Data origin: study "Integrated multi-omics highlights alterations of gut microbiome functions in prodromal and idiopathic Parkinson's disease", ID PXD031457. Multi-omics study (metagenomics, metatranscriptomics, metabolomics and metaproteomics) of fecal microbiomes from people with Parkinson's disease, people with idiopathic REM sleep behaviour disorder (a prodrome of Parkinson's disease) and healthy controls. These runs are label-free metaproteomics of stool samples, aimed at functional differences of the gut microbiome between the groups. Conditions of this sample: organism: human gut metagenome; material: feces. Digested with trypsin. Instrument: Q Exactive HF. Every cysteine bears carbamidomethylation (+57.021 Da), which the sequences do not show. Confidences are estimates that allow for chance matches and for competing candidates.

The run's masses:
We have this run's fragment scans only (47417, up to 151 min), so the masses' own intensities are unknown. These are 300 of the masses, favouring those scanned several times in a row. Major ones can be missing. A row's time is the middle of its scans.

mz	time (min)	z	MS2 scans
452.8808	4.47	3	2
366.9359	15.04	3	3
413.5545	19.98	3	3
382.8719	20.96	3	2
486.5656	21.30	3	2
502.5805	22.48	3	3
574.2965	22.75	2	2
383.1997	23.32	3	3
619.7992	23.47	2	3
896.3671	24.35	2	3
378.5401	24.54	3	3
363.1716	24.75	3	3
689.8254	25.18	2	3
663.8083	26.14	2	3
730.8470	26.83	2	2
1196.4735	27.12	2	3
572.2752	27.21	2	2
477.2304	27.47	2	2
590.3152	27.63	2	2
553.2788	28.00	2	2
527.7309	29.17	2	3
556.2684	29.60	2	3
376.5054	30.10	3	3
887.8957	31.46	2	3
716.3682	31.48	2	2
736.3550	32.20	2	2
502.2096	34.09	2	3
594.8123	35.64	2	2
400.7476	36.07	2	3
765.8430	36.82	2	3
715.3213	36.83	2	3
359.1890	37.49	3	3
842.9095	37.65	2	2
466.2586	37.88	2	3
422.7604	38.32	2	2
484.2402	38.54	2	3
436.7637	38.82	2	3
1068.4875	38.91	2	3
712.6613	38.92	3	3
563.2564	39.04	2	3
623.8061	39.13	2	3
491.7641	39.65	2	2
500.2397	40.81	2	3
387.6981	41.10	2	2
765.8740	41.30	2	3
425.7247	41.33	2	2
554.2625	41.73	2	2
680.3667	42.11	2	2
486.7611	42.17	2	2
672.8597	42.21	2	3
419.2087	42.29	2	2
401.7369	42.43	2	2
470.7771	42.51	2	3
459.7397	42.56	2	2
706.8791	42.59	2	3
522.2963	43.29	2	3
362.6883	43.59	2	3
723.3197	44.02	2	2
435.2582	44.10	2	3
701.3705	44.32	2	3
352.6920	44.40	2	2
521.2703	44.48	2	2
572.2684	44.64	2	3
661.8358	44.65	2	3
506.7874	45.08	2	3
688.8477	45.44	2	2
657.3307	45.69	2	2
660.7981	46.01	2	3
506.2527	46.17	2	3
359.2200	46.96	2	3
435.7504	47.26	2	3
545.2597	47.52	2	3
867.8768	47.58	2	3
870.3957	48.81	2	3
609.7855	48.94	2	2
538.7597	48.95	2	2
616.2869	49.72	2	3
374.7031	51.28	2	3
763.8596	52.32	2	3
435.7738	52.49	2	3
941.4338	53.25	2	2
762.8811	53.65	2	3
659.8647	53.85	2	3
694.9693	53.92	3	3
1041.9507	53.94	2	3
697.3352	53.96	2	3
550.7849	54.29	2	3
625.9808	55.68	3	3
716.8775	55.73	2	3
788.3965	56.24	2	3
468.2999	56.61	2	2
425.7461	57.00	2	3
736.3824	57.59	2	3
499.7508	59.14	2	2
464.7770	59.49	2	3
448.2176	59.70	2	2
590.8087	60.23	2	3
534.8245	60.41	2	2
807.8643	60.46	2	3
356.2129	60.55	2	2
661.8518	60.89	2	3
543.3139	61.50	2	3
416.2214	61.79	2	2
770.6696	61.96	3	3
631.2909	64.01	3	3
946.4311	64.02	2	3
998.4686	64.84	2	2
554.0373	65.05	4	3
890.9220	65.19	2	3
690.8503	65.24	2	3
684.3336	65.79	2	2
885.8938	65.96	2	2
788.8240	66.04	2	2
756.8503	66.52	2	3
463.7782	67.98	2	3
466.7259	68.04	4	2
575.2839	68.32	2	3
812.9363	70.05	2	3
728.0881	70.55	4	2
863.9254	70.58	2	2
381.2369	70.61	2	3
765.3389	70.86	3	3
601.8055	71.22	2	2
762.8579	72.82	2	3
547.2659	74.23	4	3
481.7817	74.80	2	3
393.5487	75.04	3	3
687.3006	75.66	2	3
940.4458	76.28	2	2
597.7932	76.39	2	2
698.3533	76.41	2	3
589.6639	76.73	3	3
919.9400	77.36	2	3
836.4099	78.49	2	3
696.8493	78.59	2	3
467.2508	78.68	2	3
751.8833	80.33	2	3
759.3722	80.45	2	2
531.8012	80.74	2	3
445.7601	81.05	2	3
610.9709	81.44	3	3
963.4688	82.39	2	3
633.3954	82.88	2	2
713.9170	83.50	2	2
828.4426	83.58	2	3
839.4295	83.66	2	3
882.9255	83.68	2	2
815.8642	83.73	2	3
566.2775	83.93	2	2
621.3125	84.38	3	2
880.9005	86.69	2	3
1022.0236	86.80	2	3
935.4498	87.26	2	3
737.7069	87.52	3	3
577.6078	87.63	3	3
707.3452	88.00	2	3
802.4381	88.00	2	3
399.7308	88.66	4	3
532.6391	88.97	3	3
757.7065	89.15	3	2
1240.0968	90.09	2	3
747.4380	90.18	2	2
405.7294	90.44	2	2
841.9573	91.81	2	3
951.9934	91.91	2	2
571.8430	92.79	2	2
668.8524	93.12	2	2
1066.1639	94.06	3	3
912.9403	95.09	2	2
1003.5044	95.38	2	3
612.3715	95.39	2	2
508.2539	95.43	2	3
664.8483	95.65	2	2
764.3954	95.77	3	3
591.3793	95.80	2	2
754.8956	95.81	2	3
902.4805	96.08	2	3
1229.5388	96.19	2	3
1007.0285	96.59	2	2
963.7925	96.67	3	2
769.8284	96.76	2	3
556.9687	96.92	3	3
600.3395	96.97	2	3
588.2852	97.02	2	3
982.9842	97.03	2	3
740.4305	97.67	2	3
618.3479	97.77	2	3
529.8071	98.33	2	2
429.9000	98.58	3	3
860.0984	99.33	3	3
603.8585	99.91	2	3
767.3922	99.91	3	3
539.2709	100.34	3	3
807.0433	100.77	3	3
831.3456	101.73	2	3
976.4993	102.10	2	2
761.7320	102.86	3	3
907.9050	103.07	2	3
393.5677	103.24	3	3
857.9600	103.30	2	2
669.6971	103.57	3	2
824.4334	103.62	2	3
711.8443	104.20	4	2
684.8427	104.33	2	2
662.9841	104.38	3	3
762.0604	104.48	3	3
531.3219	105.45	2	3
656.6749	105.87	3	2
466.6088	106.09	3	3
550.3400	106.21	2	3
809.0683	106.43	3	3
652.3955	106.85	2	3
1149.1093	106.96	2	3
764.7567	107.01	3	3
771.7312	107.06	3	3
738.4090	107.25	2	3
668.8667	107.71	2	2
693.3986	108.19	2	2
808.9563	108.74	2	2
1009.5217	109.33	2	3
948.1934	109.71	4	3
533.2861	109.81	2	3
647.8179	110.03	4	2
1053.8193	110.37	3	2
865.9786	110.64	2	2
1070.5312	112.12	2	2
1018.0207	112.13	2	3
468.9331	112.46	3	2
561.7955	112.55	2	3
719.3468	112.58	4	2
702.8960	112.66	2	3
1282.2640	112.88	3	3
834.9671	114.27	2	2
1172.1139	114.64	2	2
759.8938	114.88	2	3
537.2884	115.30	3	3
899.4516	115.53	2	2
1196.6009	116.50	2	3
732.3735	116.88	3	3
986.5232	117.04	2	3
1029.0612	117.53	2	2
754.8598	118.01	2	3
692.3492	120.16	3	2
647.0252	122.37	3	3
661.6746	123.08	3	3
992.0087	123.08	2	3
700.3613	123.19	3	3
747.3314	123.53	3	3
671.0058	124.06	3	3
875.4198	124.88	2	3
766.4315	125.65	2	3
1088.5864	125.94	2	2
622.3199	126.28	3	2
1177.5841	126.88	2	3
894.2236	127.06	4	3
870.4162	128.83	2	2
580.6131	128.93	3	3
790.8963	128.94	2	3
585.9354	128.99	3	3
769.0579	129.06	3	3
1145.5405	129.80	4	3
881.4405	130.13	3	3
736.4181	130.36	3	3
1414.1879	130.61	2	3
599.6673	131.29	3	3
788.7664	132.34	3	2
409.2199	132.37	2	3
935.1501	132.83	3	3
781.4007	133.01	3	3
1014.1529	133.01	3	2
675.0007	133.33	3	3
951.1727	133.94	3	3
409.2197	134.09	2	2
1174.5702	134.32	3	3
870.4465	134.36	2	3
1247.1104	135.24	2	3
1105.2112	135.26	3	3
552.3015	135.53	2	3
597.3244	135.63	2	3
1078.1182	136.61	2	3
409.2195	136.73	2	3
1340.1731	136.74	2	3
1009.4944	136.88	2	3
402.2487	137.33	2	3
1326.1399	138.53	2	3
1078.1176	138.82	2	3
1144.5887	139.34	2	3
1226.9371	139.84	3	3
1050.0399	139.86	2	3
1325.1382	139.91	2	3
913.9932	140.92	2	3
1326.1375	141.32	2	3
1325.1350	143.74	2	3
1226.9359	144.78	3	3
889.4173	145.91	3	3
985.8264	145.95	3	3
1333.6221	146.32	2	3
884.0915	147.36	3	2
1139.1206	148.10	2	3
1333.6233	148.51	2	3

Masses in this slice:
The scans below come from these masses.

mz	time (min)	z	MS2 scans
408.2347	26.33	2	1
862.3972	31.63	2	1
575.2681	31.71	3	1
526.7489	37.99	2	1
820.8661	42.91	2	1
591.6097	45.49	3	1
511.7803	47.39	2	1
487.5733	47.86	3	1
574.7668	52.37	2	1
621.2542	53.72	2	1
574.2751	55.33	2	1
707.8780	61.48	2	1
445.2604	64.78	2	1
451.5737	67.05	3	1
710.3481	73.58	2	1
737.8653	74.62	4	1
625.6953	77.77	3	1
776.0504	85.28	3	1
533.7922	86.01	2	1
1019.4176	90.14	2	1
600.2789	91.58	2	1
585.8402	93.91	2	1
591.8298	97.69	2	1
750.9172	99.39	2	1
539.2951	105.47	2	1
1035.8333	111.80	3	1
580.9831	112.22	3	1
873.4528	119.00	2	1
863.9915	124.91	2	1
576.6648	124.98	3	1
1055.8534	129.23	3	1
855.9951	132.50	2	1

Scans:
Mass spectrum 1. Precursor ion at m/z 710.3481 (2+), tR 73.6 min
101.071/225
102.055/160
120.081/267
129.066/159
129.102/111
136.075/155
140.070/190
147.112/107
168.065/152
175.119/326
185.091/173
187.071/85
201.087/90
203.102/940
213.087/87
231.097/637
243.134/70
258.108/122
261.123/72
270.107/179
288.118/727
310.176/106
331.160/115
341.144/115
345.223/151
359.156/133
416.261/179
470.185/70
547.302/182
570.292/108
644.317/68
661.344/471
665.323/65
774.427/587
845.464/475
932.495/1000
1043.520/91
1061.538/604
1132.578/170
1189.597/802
Peak annotations: 101.071 (internal GA-CO) | 102.055 (imm(E)) | 129.066 (internal GA) | 175.119 (y1) | 187.071 (internal EG) | 201.087 (internal AE) | 203.102 (a2) | 213.087 (b2-H2O) | 231.097 (b2) | 258.108 (internal EGA) | 270.107 (b3-H2O) | 288.118 (b3) | 331.160 (a4) | 341.144 (b4-H2O) | 345.223 (y3) | 359.156 (b4) | 416.261 (y4) | 470.185 (b5-H2O) | 547.302 (y5) | 644.317 (y6-NH3) | 661.344 (y6) | 774.427 (y7) | 845.464 (y8) | 932.495 (y9) | 1043.520 (y10-H2O) | 1061.538 (y10) | 1132.578 (y11) | 1189.597 (y12)
First choice: TEGAESALNMAGLR - secure

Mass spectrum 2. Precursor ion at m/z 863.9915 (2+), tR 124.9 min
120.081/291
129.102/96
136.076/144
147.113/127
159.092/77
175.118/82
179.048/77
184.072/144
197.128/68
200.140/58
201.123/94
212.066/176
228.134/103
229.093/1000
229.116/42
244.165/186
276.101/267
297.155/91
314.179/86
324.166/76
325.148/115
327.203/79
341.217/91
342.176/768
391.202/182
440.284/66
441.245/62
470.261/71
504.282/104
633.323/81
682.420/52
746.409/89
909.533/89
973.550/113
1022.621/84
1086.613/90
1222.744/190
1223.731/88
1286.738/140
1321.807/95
Peak annotations: 129.102 (y1-H2O) | 147.113 (y1) | 200.140 (internal NL-CO) | 201.123 (internal SL) | 212.066 (b2-NH3) | 228.134 (internal NL) | 229.093 (b2) | 244.165 (y2) | 314.179 (a3) | 324.166 (b3-H2O) | 325.148 (b3-NH3) | 327.203 (y3-CH4SO) | 341.217 (internal LIN) | 342.176 (b3) | 391.202 (y3) | 440.284 (y4-CH4SO) | 441.245 (b4) | 470.261 (internal NLLE) | 504.282 (y4) | 633.323 (y5) | 746.409 (y6) | 909.533 (y8-CH4SO) | 973.550 (y8) | 1022.621 (y9-CH4SO) | 1086.613 (y9) | 1222.744 (y11-CH4SO) | 1286.738 (y11) | 1321.807 (y12-CH4SO)
First choice: NNLVSLINLLELM(+15.99)PK - favoured; or NNIVSLINLLELM(+15.99)PK - outside chance
I/L variants: identical fragment masses.

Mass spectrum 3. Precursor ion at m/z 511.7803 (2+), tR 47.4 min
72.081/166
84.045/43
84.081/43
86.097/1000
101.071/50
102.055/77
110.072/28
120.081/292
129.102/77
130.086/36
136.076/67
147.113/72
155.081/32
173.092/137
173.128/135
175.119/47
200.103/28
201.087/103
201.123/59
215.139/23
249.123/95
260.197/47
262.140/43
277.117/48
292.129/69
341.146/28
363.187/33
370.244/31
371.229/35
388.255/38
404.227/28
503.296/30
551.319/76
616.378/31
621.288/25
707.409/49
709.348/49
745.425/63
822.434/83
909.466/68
Peak annotations: 72.081 (imm(V)) | 84.045 (imm(Q-NH3)) | 84.081 (imm(K-NH3)) | 86.097 (imm(L/I)) | 101.071 (imm(Q)) | 129.102 (y1-H2O) | 130.086 (y1-NH3) | 136.076 (imm(Y)) | 147.113 (y1) | 173.128 (a2) | 201.123 (b2) | 260.197 (y2) | 292.129 (internal YQ) | 370.244 (y3-H2O) | 371.229 (y3-NH3) | 388.255 (y3) | 551.319 (y4) | 707.409 (y6) | 822.434 (y7) | 909.466 (y8)
First choice: ISDGVYQLK - secure

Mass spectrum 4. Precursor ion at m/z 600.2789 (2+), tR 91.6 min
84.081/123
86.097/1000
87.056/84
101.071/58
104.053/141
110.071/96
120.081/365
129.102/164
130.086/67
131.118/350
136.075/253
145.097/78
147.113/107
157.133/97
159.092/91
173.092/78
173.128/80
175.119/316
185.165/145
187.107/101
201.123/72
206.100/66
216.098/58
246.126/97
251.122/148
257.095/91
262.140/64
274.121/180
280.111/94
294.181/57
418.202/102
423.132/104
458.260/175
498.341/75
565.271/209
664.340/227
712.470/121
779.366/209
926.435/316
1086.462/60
Peak annotations: 86.097 (imm(L/I)) | 120.081 (imm(F)) | 175.119 (y1) | 246.126 (a2) | 274.121 (b2) | 418.202 (y4) | 423.132 (internal CFD) | 565.271 (y5) | 664.340 (y6) | 779.366 (y7) | 926.435 (y8) | 1086.462 (y9)
First choice: LCFDVFGADR - secure

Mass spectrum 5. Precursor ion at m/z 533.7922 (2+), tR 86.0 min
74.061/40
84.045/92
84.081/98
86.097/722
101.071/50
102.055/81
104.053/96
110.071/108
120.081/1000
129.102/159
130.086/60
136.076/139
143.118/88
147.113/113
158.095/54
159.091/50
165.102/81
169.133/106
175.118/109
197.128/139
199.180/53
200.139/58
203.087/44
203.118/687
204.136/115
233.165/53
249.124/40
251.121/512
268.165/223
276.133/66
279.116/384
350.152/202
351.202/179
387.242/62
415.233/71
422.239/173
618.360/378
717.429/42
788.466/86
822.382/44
Peak annotations: 84.081 (imm(K-NH3)) | 104.053 (imm(M)) | 120.081 (imm(F)) | 129.102 (y1-H2O) | 130.086 (y1-NH3) | 147.113 (y1) | 169.133 (internal VP-CO) | 197.128 (internal VP) | 203.087 (internal MA) | 204.136 (y2) | 251.121 (a2) | 268.165 (internal AVP) | 276.133 (internal AFG) | 279.116 (b2) | 350.152 (b3) | 351.202 (y3) | 415.233 (internal PVAF) | 422.239 (y4) | 618.360 (y6) | 717.429 (y7) | 788.466 (y8)
First choice: FMAVPVAFGK - secure

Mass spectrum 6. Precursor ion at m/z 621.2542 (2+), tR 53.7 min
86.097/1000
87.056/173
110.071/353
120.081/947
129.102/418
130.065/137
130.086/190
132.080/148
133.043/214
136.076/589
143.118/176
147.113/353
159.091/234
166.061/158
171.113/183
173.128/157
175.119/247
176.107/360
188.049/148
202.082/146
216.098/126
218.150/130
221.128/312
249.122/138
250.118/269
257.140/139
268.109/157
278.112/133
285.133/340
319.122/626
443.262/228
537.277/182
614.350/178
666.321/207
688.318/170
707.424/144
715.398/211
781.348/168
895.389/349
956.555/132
Peak annotations: 87.056 (imm(N)) | 120.081 (imm(F)) | 133.043 (a1) | 159.091 (imm(W)) | 175.119 (y1) | 319.122 (a2) | 537.277 (y4) | 666.321 (y5) | 781.348 (y6) | 895.389 (y7)
First choice: CWNDEFQSR - probable

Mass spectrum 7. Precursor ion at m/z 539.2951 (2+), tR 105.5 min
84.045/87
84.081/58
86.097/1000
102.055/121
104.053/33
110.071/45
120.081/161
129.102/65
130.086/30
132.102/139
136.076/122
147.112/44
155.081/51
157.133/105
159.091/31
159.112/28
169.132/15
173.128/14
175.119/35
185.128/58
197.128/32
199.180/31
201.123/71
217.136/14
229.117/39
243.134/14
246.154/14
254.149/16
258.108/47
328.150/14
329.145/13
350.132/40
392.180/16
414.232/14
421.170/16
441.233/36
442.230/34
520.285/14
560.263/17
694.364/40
Peak annotations: 84.045 (imm(E-H2O)) | 86.097 (imm(L/I)) | 102.055 (imm(E)) | 132.102 (y1) | 136.076 (imm(Y)) | 157.133 (a2) | 185.128 (b2) | 201.123 (internal ID-CO) | 229.117 (internal ID) | 258.108 (internal AGE) | 350.132 (internal GEY) | 392.180 (internal YID) | 414.232 (a5) | 421.170 (internal AGEY) | 442.230 (b5)
First choice: ALAGEYIDIL - probable

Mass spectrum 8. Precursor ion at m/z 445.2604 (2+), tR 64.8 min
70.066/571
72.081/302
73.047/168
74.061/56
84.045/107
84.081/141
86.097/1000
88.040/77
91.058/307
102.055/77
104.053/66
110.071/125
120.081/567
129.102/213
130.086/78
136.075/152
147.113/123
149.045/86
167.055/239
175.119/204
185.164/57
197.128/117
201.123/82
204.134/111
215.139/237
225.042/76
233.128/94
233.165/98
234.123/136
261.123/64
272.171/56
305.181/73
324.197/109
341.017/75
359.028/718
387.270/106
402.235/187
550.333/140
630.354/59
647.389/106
Peak annotations: 70.066 (imm(P)) | 74.061 (imm(T)) | 84.081 (imm(K-NH3)) | 86.097 (imm(L/I)) | 120.081 (imm(F)) | 129.102 (y1-H2O) | 130.086 (y1-NH3) | 147.113 (y1) | 204.134 (y2) | 234.123 (a2) | 305.181 (y3) | 402.235 (y4)
First choice: NFLIPTGK - probable

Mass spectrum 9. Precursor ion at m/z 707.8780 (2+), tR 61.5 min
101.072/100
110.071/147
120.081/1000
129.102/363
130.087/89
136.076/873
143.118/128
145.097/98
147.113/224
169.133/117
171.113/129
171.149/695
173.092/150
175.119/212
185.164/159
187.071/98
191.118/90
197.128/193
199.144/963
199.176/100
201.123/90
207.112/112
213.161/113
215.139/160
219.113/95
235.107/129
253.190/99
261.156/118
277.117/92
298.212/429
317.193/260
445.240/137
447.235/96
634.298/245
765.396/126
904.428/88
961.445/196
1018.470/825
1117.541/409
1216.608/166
Peak annotations: 143.118 (internal VA-CO) | 171.113 (internal VA) | 171.149 (a2) | 175.119 (y1) | 187.071 (internal DA) | 199.144 (b2) | 298.212 (b3) | 317.193 (y3) | 634.298 (y6) | 904.428 (y9) | 961.445 (y10) | 1018.470 (y11) | 1117.541 (y12) | 1216.608 (y13)
First choice: VVVVGGGNVAMDAAR - secure

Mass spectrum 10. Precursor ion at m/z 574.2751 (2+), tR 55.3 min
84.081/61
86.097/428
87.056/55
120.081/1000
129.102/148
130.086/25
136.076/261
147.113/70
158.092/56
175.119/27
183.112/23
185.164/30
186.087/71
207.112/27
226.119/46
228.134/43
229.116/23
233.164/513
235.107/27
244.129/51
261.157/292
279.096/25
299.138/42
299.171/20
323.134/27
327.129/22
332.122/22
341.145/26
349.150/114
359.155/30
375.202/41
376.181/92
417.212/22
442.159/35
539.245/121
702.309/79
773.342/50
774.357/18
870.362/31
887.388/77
Peak annotations: 84.081 (imm(K-NH3)) | 86.097 (imm(L/I)) | 87.056 (imm(N)) | 120.081 (imm(F)) | 129.102 (y1-H2O) | 130.086 (y1-NH3) | 136.076 (imm(Y)) | 147.113 (y1) | 158.092 (internal NA-CO) | 186.087 (internal NA) | 207.112 (internal AY-CO) | 228.134 (internal LN) | 233.164 (a2) | 235.107 (internal AY) | 244.129 (y2-NH3) | 261.157 (b2) | 279.096 (internal YD) | 299.171 (internal LNA) | 349.150 (internal NAY) | 359.155 (y3-NH3) | 375.202 (b3) | 376.181 (y3) | 442.159 (internal YYD) | 539.245 (y4) | 702.309 (y5) | 773.342 (y6) | 870.362 (b7-NH3) | 887.388 (b7)
First choice: FLNAYYDNK - secure

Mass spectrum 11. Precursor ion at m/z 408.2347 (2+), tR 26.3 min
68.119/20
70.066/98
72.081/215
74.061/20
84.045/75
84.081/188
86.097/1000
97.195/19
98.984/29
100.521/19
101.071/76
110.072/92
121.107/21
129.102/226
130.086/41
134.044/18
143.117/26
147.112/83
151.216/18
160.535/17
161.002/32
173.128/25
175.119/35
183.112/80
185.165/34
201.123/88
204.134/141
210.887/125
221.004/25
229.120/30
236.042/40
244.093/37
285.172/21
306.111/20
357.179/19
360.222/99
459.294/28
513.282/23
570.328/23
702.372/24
Peak annotations: 72.081 (imm(V)) | 84.045 (imm(Q-NH3)) | 84.081 (imm(K-NH3)) | 86.097 (imm(L/I)) | 101.071 (imm(Q)) | 129.102 (y1-H2O) | 130.086 (y1-NH3) | 147.112 (y1) | 201.123 (a2) | 204.134 (y2) | 229.120 (b2) | 244.093 (internal DQ) | 357.179 (b3) | 360.222 (y4) | 459.294 (y5) | 570.328 (y6-NH3) | 702.372 (y7)
First choice: LDQVGVGK - secure

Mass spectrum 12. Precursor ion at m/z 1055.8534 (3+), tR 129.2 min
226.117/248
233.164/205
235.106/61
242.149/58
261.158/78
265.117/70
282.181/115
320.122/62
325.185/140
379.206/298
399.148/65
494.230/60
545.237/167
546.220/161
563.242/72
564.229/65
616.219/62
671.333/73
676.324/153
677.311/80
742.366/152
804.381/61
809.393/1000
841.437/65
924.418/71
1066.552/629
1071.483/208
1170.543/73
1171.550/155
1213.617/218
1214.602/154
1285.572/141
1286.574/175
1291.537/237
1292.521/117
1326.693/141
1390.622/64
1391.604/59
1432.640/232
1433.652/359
Peak annotations: 325.185 (internal PQV) | 545.237 (b5-H2O) | 546.220 (b5-NH3) | 563.242 (b5) | 671.333 (y5) | 676.324 (b6) | 742.366 (y6) | 804.381 (b7) | 841.437 (y7) | 1066.552 (y9) | 1213.617 (y10) | 1291.537 (b11) | 1326.693 (y11) | 1390.622 (b12)
First choice: EAAQYIQQDEDVLTYALFPQVATEFFK as its M+1 isotope - probable

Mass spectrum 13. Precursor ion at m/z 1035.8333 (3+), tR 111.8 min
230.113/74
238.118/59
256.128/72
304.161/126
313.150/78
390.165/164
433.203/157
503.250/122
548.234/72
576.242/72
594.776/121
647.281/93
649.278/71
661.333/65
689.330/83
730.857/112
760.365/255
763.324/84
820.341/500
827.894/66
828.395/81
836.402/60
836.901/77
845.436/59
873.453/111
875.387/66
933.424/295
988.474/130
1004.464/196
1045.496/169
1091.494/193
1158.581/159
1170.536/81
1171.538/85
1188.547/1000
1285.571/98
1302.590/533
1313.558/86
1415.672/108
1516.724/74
Peak annotations: 230.113 (internal TQ) | 238.118 (internal PSA-H2O) | 256.128 (internal PSA) | 304.161 (y2) | 390.165 (internal PYE) | 433.203 (y3) | 503.250 (b4) | 548.234 (y4) | 576.242 (internal PYEW) | 594.776 (y11 2+) | 647.281 (internal PYEWA) | 649.278 (y5) | 661.333 (a5) | 689.330 (b5) | 760.365 (b6) | 763.324 (y6) | 820.341 (y7) | 873.453 (b7) | 933.424 (y8) | 988.474 (b8) | 1004.464 (y9) | 1045.496 (b9) | 1091.494 (y10) | 1158.581 (b10) | 1170.536 (y11-H2O) | 1171.538 (y11-H2O iso1) | 1188.547 (y11) | 1285.571 (y12-NH3) | 1302.590 (y12) | 1415.672 (y13) | 1516.724 (y14)
First choice: LPYEWALDGISNTQTINPSALGNTDEER as its M+1 isotope - secure

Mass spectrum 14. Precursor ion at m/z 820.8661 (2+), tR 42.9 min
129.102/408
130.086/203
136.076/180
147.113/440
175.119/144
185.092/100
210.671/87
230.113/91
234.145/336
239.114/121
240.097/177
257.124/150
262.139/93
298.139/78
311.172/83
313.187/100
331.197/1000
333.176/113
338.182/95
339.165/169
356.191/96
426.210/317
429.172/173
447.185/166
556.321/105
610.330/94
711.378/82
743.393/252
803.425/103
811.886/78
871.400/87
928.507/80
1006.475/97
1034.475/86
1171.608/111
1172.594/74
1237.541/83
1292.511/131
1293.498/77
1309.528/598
Peak annotations: 129.102 (y1-H2O) | 130.086 (y1-NH3) | 136.076 (imm(Y)) | 147.113 (y1) | 185.092 (internal PS) | 234.145 (y2) | 313.187 (y3-H2O) | 331.197 (y3) | 356.191 (b7 2+) | 426.210 (b4) | 610.330 (b6) | 711.378 (b7) | 871.400 (b8) | 1006.475 (a9) | 1034.475 (b9) | 1292.511 (b11-NH3) | 1309.528 (b11)
First choice: RPGDIATCYCDPSK as its M+1 isotope - secure

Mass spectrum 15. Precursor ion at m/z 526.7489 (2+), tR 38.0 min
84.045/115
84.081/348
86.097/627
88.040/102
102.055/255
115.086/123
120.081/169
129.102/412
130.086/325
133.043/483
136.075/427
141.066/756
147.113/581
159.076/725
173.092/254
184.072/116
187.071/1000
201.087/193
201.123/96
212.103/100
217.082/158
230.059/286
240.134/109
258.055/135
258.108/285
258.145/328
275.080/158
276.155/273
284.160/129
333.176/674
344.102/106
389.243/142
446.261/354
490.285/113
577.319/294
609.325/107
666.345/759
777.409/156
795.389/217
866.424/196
Peak annotations: 84.045 (imm(E-H2O)) | 84.081 (imm(K-NH3)) | 86.097 (imm(L/I)) | 88.040 (imm(D)) | 102.055 (imm(E)) | 129.102 (y1-H2O) | 130.086 (y1-NH3) | 136.075 (imm(Y)) | 147.113 (y1) | 159.076 (a2) | 173.092 (internal AE-CO) | 187.071 (b2) | 201.087 (internal AE) | 258.108 (b3) | 258.145 (y2-H2O) | 276.155 (y2) | 333.176 (y3) | 446.261 (y4) | 609.325 (y5) | 666.345 (y6) | 795.389 (y7) | 866.424 (y8)
First choice: ADAEGYLGEK - secure

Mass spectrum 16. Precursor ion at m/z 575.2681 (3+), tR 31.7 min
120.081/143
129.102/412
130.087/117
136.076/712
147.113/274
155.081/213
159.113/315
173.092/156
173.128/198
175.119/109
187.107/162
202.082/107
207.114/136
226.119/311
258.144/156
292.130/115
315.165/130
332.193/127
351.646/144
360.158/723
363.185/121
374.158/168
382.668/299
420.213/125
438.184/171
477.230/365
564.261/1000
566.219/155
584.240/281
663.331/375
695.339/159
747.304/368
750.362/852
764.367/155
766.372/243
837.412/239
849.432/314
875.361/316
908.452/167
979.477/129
Peak annotations: 129.102 (y1-H2O) | 130.087 (y1-NH3) | 136.076 (imm(Y)) | 147.113 (y1) | 159.113 (internal VS-CO) | 173.092 (y3-H2O 2+) | 187.107 (internal VS) | 202.082 (internal SN) | 258.144 (y2-H2O) | 292.130 (internal YQ) | 315.165 (internal QVS) | 363.185 (y3) | 374.158 (b7 2+) | 420.213 (y4) | 438.184 (b8 2+) | 477.230 (y5) | 564.261 (y6) | 584.240 (b6) | 663.331 (y7) | 747.304 (b7) | 750.362 (y8) | 849.432 (y9) | 875.361 (b8)
First choice: TGSHSNYQVSVSGGSEK - secure

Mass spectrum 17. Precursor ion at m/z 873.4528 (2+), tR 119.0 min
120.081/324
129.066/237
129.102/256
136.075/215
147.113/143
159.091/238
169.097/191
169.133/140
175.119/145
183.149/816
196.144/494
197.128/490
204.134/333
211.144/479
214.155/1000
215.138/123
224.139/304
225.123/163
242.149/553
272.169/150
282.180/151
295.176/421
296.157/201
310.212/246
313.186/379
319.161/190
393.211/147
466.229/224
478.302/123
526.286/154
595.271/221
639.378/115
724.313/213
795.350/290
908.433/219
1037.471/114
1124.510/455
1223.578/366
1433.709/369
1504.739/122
Peak annotations: 120.081 (imm(F)) | 129.102 (y1-H2O) | 147.113 (y1) | 169.097 (internal AP) | 183.149 (internal PI-CO) | 204.134 (y2) | 211.144 (internal PI) | 214.155 (a2) | 224.139 (b2-H2O) | 225.123 (b2-NH3) | 242.149 (b2) | 282.180 (internal IAP) | 295.176 (b3-H2O) | 296.157 (b3-NH3) | 310.212 (internal PIV) | 313.186 (b3) | 319.161 (y3) | 393.211 (b4-NH3) | 466.229 (y4) | 526.286 (internal PIVSE) | 595.271 (y5) | 724.313 (y6) | 795.350 (y7) | 908.433 (y8) | 1037.471 (y9) | 1124.510 (y10) | 1223.578 (y11) | 1433.709 (y13) | 1504.739 (y14)
First choice: QIAPIVSELAEEFDGK - secure

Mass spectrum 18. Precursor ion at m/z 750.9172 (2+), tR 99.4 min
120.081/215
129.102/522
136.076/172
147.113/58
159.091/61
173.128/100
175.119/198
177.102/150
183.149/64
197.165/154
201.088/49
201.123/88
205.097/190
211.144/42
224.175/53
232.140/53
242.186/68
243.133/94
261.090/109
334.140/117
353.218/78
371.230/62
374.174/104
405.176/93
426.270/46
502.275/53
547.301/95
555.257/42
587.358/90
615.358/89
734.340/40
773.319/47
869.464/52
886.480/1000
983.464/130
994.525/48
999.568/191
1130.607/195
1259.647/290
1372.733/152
Peak annotations: 175.119 (y1) | 183.149 (internal LP-CO) | 211.144 (internal LP) | 224.175 (b2-H2O) | 242.186 (b2) | 243.133 (internal LE) | 261.090 (internal EM) | 353.218 (b3-H2O) | 371.230 (b3) | 374.174 (internal LEM) | 502.275 (b4) | 547.301 (y4) | 587.358 (a5) | 615.358 (b5) | 869.464 (y7-NH3) | 886.480 (y7) | 999.568 (y8) | 1130.607 (y9) | 1259.647 (y10) | 1372.733 (y11)
First choice: KLEMLPIECIVR - secure

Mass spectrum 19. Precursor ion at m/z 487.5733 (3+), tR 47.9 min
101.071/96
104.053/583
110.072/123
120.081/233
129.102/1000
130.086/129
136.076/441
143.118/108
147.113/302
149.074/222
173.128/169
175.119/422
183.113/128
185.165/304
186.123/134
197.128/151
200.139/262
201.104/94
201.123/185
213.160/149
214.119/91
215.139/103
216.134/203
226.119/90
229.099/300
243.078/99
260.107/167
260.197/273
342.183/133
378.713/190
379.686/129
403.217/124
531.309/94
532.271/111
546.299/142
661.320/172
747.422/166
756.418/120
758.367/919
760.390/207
Peak annotations: 101.071 (imm(Q)) | 104.053 (imm(M)) | 175.119 (y1) | 243.078 (b2-NH3) | 260.107 (b2) | 379.686 (y6 2+) | 532.271 (y4) | 661.320 (y5) | 758.367 (y6)
First choice: MQIDSKPEELDR - probable

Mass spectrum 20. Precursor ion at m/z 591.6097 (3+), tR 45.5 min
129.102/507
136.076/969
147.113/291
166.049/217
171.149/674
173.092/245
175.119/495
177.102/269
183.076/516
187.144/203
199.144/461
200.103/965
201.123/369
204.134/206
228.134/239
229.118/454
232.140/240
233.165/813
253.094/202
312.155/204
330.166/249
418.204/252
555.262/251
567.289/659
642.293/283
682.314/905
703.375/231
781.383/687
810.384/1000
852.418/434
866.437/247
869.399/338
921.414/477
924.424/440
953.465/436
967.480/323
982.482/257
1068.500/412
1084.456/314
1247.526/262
Peak annotations: 136.076 (imm(Y)) | 175.119 (y1) | 183.076 (b2-NH3) | 200.103 (b2) | 228.134 (internal LGG) | 232.140 (y2) | 418.204 (y4) | 555.262 (y5) | 642.293 (y6) | 810.384 (y8) | 924.424 (y9) | 1084.456 (y10) | 1247.526 (y11)
First choice: AQLGGVYCNPASHGEGR - secure

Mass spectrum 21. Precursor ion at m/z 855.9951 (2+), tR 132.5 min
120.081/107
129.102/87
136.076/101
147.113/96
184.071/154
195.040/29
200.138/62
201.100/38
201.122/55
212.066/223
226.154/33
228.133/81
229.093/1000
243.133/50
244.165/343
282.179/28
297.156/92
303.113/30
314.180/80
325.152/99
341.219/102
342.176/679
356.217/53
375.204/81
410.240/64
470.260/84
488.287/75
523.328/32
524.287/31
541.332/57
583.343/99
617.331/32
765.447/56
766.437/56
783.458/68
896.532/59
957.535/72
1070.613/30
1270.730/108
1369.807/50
Peak annotations: 129.102 (y1-H2O) | 147.113 (y1) | 200.138 (internal NL-CO) | 201.100 (a2) | 201.122 (internal SL) | 212.066 (b2-NH3) | 226.154 (y2-H2O) | 228.133 (internal NL) | 229.093 (b2) | 243.133 (internal LE) | 244.165 (y2) | 314.180 (a3) | 325.152 (b3-NH3) | 341.219 (internal LIN) | 342.176 (b3) | 356.217 (internal LLE) | 375.204 (y3) | 470.260 (internal NLLE) | 488.287 (y4) | 583.343 (y10-H2O 2+) | 617.331 (y5) | 957.535 (y8) | 1070.613 (y9) | 1270.730 (y11) | 1369.807 (y12)
First choice: NNLVSLINLLELMPK - favoured; or NNIVSLINLLELMPK - outside chance
I/L variants: identical fragment masses.

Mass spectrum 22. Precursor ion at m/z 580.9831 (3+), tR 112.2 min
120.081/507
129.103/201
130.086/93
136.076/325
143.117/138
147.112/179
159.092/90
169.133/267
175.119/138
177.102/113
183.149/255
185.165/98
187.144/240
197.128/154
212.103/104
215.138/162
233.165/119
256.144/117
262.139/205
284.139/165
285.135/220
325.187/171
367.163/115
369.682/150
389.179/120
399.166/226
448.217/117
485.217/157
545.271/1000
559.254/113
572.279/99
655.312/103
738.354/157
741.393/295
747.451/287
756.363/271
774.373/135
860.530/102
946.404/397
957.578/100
Peak annotations: 120.081 (imm(F)) | 129.103 (y1-H2O) | 130.086 (y1-NH3) | 147.112 (y1) | 159.092 (imm(W)) | 169.133 (internal PV-CO) | 187.144 (internal TL-CO) | 197.128 (internal PV) | 215.138 (internal TL) | 256.144 (internal PW-CO) | 262.139 (y2) | 284.139 (internal PW) | 285.135 (b2) | 399.166 (internal PWD) | 448.217 (y3) | 545.271 (y4) | 572.279 (b5) | 655.312 (b6-H2O) | 741.393 (y6) | 756.363 (b7-H2O) | 774.373 (b7)
First choice: HFSISTTLIPVPWDK - secure

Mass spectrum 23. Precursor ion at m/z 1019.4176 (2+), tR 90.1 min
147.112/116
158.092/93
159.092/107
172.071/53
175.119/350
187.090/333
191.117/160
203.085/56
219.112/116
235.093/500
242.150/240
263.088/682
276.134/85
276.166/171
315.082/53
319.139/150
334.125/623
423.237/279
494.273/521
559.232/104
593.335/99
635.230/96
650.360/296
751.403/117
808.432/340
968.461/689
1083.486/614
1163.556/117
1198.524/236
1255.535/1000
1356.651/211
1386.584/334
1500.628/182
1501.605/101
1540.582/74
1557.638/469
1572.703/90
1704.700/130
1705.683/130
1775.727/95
Peak annotations: 158.092 (y1-NH3) | 172.071 (internal GN) | 175.119 (y1) | 191.117 (internal AF-CO) | 203.085 (internal MA) | 219.112 (internal AF) | 235.093 (a2) | 263.088 (b2) | 276.134 (internal AFG) | 276.166 (y2) | 319.139 (internal FGN) | 334.125 (b3) | 423.237 (y3) | 494.273 (y4) | 593.335 (y5) | 635.230 (b6-NH3) | 650.360 (y6) | 751.403 (y7) | 808.432 (y8) | 968.461 (y9) | 1083.486 (y10) | 1198.524 (y11) | 1255.535 (y12) | 1386.584 (y13) | 1500.628 (y14) | 1557.638 (y15) | 1704.700 (y16) | 1775.727 (y17)
First choice: MMAFGNMGDDCGTGVAFTR - secure

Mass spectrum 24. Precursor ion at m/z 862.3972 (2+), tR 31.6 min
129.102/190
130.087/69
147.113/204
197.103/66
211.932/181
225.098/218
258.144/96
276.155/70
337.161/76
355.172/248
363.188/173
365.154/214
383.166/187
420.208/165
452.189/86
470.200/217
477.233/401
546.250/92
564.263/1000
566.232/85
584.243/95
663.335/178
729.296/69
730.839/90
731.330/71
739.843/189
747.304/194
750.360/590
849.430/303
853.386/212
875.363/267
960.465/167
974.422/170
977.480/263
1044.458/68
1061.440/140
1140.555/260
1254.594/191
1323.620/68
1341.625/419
The same neutral mass as scan 16, in a different charge state and at about the same time. Recurring here: that scan's y1, y3, y4, y5, y6, y7, y8 and y9.
Peak annotations: 129.102 (y1-H2O) | 130.087 (y1-NH3) | 147.113 (y1) | 197.103 (internal SH-CO) | 225.098 (internal SH) | 258.144 (y2-H2O) | 276.155 (y2) | 355.172 (a4) | 363.188 (y3) | 365.154 (b4-H2O) | 383.166 (b4) | 420.208 (y4) | 452.189 (b5-H2O) | 470.200 (b5) | 477.233 (y5) | 546.250 (y6-H2O) | 564.263 (y6) | 566.232 (b6-H2O) | 584.243 (b6) | 663.335 (y7) | 729.296 (b7-H2O) | 730.839 (y14-H2O 2+) | 731.330 (y14-NH3 2+) | 739.843 (y14 2+) | 747.304 (b7) | 750.360 (y8) | 849.430 (y9) | 853.386 (precursor-H2O 2+) | 875.363 (b8) | 960.465 (y10-NH3) | 974.422 (b9) | 977.480 (y10) | 1140.555 (y11) | 1254.594 (y12) | 1323.620 (y13-H2O) | 1341.625 (y13)
First choice: TGSHSNYQVSVSGGSEK - secure

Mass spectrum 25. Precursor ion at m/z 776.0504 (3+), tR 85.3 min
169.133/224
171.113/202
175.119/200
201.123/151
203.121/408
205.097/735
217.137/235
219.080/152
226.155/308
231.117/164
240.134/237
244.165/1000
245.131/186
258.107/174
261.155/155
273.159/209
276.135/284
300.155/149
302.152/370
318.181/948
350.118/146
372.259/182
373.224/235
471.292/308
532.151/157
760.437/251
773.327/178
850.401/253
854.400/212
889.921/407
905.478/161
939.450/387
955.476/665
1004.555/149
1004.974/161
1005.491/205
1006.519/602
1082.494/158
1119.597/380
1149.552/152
Peak annotations: 171.113 (internal GL) | 203.121 (internal MV-CO) | 205.097 (b2) | 217.137 (internal LM-CO) | 226.155 (y2-H2O) | 231.117 (internal MV) | 244.165 (y2) | 245.131 (internal LM) | 258.107 (internal QE) | 276.135 (internal FQ) | 302.152 (internal GLM) | 318.181 (b3) | 372.259 (y3) | 854.400 (y14 2+) | 889.921 (y15 2+) | 905.478 (y7) | 939.450 (y16 2+) | 1004.974 (y17 2+) | 1006.519 (y8) | 1119.597 (y9)
First choice: FGLMVADDDDKITEFQEKPK - secure

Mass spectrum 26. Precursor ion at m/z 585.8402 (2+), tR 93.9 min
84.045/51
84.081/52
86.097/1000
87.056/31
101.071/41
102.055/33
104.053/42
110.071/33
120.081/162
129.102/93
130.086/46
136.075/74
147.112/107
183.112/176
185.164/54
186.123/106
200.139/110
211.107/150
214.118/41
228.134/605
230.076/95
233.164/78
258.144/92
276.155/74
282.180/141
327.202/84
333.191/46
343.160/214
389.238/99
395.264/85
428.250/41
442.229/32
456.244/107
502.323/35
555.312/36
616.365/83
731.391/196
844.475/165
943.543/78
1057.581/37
Peak annotations: 84.045 (imm(E-H2O)) | 84.081 (imm(K-NH3)) | 86.097 (imm(L/I)) | 87.056 (imm(N)) | 102.055 (imm(E)) | 129.102 (y1-H2O) | 130.086 (y1-NH3) | 147.112 (y1) | 186.123 (internal NV-CO) | 200.139 (a2) | 211.107 (b2-NH3) | 214.118 (internal NV) | 228.134 (b2) | 230.076 (internal DN) | 258.144 (y2-H2O) | 276.155 (y2) | 327.202 (b3) | 343.160 (internal IDN) | 389.238 (y3) | 442.229 (internal NVID) | 456.244 (internal IDNL) | 502.323 (y4) | 555.312 (b5) | 616.365 (y5) | 731.391 (y6) | 844.475 (y7) | 943.543 (y8) | 1057.581 (y9)
First choice: LNVIDNLLEK - secure

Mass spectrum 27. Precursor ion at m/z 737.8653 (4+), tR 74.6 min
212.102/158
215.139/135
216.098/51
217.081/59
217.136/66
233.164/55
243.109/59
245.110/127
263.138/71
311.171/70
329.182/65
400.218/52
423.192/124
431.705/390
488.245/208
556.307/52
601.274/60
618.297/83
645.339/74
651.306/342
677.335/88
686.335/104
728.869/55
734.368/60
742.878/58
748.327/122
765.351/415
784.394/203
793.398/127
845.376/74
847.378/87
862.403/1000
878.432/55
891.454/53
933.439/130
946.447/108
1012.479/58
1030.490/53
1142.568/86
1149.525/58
Peak annotations: 212.102 (internal PN) | 215.139 (b2) | 216.098 (internal TN) | 217.081 (internal ES) | 243.109 (internal NAG) | 245.110 (y2) | 311.171 (b3-H2O) | 329.182 (b3) | 400.218 (b4) | 423.192 (y7-NH3 2+) | 431.705 (y7 2+) | 488.245 (y4) | 556.307 (b6) | 618.297 (internal PNYSR) | 651.306 (y5) | 677.335 (b13-H2O 2+) | 686.335 (b13 2+) | 734.368 (b14-NH3 2+) | 742.878 (b14 2+) | 748.327 (y6-NH3) | 765.351 (y6) | 784.394 (b15-H2O 2+) | 793.398 (b15 2+) | 845.376 (y7-NH3) | 862.403 (y7) | 891.454 (b17-H2O 2+) | 933.439 (y8) | 1149.525 (y10)
First choice: ITNAGVLESHPHDITITSEAPNYSRPE - secure

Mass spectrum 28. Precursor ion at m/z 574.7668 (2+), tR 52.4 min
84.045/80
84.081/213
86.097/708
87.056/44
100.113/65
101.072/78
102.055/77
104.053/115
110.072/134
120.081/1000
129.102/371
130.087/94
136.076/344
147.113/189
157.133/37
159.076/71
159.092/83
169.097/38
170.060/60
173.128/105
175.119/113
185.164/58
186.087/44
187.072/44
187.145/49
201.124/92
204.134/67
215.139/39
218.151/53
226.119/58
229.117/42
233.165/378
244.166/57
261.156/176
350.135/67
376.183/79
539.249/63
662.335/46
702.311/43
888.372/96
Against scan 10, this peptide measures about 0.98 Da heavier. Recurring here: scan 10's b2, y1, y4 and y5. Shifted by that mass: scan 10's b3 to 376.183, b7 to 888.372.
Peak annotations: 84.081 (imm(K-NH3)) | 86.097 (imm(L/I)) | 87.056 (imm(N)) | 120.081 (imm(F)) | 129.102 (y1-H2O) | 130.087 (y1-NH3) | 136.076 (imm(Y)) | 147.113 (y1) | 159.076 (internal N(+0.98)A-CO) | 187.072 (internal N(+0.98)A) | 201.124 (internal LN(+0.98)-CO) | 229.117 (internal LN(+0.98)) | 233.165 (a2) | 261.156 (b2) | 350.135 (internal N(+0.98)AY) | 376.183 (b3) | 539.249 (y4) | 702.311 (y5) | 888.372 (b7)
First choice: FLN(+0.98)AYYDNK - secure

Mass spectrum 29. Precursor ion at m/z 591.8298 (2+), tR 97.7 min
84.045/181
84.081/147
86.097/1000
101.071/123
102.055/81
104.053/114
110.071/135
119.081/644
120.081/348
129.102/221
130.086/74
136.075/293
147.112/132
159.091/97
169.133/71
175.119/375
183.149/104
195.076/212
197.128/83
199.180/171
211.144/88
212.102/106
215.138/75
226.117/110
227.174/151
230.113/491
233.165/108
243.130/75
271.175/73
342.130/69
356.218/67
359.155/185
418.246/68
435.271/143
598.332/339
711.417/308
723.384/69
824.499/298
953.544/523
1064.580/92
Peak annotations: 84.045 (imm(E-H2O)) | 86.097 (imm(L/I)) | 101.071 (imm(Q)) | 102.055 (imm(E)) | 120.081 (imm(F)) | 136.075 (imm(Y)) | 175.119 (y1) | 199.180 (internal IL-CO) | 212.102 (b2-H2O) | 227.174 (internal IL) | 230.113 (b2) | 271.175 (y2-NH3) | 342.130 (b3-NH3) | 356.218 (internal EIL) | 359.155 (b3) | 418.246 (y3-NH3) | 435.271 (y3) | 598.332 (y4) | 711.417 (y5) | 824.499 (y6) | 953.544 (y7) | 1064.580 (y8-NH3)
First choice: TQEILYFLR - secure

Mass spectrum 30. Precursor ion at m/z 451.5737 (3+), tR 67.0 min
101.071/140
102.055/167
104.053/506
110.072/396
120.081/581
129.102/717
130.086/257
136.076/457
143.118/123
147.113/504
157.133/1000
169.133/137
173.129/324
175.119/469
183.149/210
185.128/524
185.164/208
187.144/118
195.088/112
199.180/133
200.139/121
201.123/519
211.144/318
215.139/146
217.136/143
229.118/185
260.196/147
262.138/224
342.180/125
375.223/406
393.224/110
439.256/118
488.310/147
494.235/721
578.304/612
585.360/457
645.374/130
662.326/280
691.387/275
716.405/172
Peak annotations: 101.071 (imm(Q)) | 110.072 (imm(H)) | 120.081 (imm(F)) | 175.119 (y1) | 195.088 (b2) | 393.224 (y3) | 494.235 (b5) | 578.304 (y5) | 662.326 (b7) | 691.387 (y6)
First choice: HGALDPAIGQAFR - secure

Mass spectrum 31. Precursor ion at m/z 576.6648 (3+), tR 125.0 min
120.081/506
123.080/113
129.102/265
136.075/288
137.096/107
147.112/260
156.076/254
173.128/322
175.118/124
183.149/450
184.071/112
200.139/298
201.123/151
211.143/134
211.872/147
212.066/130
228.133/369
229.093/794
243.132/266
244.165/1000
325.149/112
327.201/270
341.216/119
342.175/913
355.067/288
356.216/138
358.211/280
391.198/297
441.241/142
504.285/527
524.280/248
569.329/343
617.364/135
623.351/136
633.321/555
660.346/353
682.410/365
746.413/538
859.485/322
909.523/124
Peak annotations: 129.102 (y1-H2O) | 147.112 (y1) | 173.128 (internal SL-CO) | 200.139 (internal NL-CO) | 201.123 (internal SL) | 212.066 (b2-NH3) | 228.133 (internal NL) | 229.093 (b2) | 243.132 (internal LE) | 244.165 (y2) | 325.149 (b3-NH3) | 327.201 (y3-CH4SO) | 341.216 (internal LIN) | 342.175 (b3) | 356.216 (internal LLE) | 391.198 (y3) | 441.241 (b4) | 504.285 (y4) | 569.329 (y5-CH4SO) | 623.351 (b6-H2O) | 633.321 (y5) | 682.410 (y6-CH4SO) | 746.413 (y6) | 859.485 (y7)
First choice: NNLVSLINLLELM(+15.99)PK as its M+1 isotope - favoured; or NNIVSLINLLELM(+15.99)PK as its M+1 isotope - outside chance
I/L variants: identical fragment masses.

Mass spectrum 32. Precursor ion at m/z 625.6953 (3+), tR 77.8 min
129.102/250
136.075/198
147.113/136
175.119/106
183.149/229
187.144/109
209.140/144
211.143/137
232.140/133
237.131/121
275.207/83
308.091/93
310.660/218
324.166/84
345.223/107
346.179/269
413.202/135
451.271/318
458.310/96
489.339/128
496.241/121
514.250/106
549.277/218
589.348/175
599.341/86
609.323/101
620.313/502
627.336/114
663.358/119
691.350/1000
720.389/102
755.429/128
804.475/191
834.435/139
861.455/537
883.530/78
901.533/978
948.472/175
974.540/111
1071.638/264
Peak annotations: 129.102 (y1-H2O) | 147.113 (y1) | 183.149 (internal LP-CO) | 209.140 (a2) | 211.143 (internal LP) | 237.131 (b2) | 275.207 (y2) | 310.660 (b7 2+) | 324.166 (b3) | 346.179 (b8 2+) | 413.202 (internal PLSD) | 451.271 (y8 2+) | 489.339 (y4) | 514.250 (internal PLSDT) | 549.277 (b6) | 620.313 (b7) | 627.336 (internal PLSDTL) | 663.358 (a8) | 691.350 (b8) | 804.475 (y7) | 861.455 (b10) | 883.530 (y8-H2O) | 901.533 (y8) | 974.540 (b11) | 1071.638 (y10)
First choice: HVSPAGAAIGLPLSDTLKK - secure

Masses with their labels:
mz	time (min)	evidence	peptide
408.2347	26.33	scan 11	LDQVGVGK
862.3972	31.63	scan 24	TGSHSNYQVSVSGGSEK
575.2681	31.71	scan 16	TGSHSNYQVSVSGGSEK
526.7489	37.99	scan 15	ADAEGYLGEK
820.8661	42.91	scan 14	RPGDIATCYCDPSK as its M+1 isotope
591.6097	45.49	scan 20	AQLGGVYCNPASHGEGR
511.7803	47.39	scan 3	ISDGVYQLK
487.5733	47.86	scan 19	MQIDSKPEELDR
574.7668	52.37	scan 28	FLN(+0.98)AYYDNK
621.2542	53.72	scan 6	CWNDEFQSR
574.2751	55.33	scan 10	FLNAYYDNK
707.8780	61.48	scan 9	VVVVGGGNVAMDAAR
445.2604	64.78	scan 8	NFLIPTGK
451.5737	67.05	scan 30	HGALDPAIGQAFR
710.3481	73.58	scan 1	TEGAESALNMAGLR
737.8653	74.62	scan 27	ITNAGVLESHPHDITITSEAPNYSRPE
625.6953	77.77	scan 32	HVSPAGAAIGLPLSDTLKK
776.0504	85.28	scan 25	FGLMVADDDDKITEFQEKPK
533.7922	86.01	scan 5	FMAVPVAFGK
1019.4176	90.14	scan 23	MMAFGNMGDDCGTGVAFTR
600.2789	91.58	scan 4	LCFDVFGADR
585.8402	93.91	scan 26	LNVIDNLLEK
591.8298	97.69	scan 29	TQEILYFLR
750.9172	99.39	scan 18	KLEMLPIECIVR
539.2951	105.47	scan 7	ALAGEYIDIL
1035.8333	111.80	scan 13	LPYEWALDGISNTQTINPSALGNTDEER as its M+1 isotope
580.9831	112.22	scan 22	HFSISTTLIPVPWDK
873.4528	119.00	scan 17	QIAPIVSELAEEFDGK
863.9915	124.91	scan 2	NNLVSLINLLELM(+15.99)PK (I or L uncertain)
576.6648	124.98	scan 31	NNLVSLINLLELM(+15.99)PK as its M+1 isotope (I or L uncertain)
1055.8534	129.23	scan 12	EAAQYIQQDEDVLTYALFPQVATEFFK as its M+1 isotope
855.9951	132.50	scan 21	NNLVSLINLLELMPK (I or L uncertain)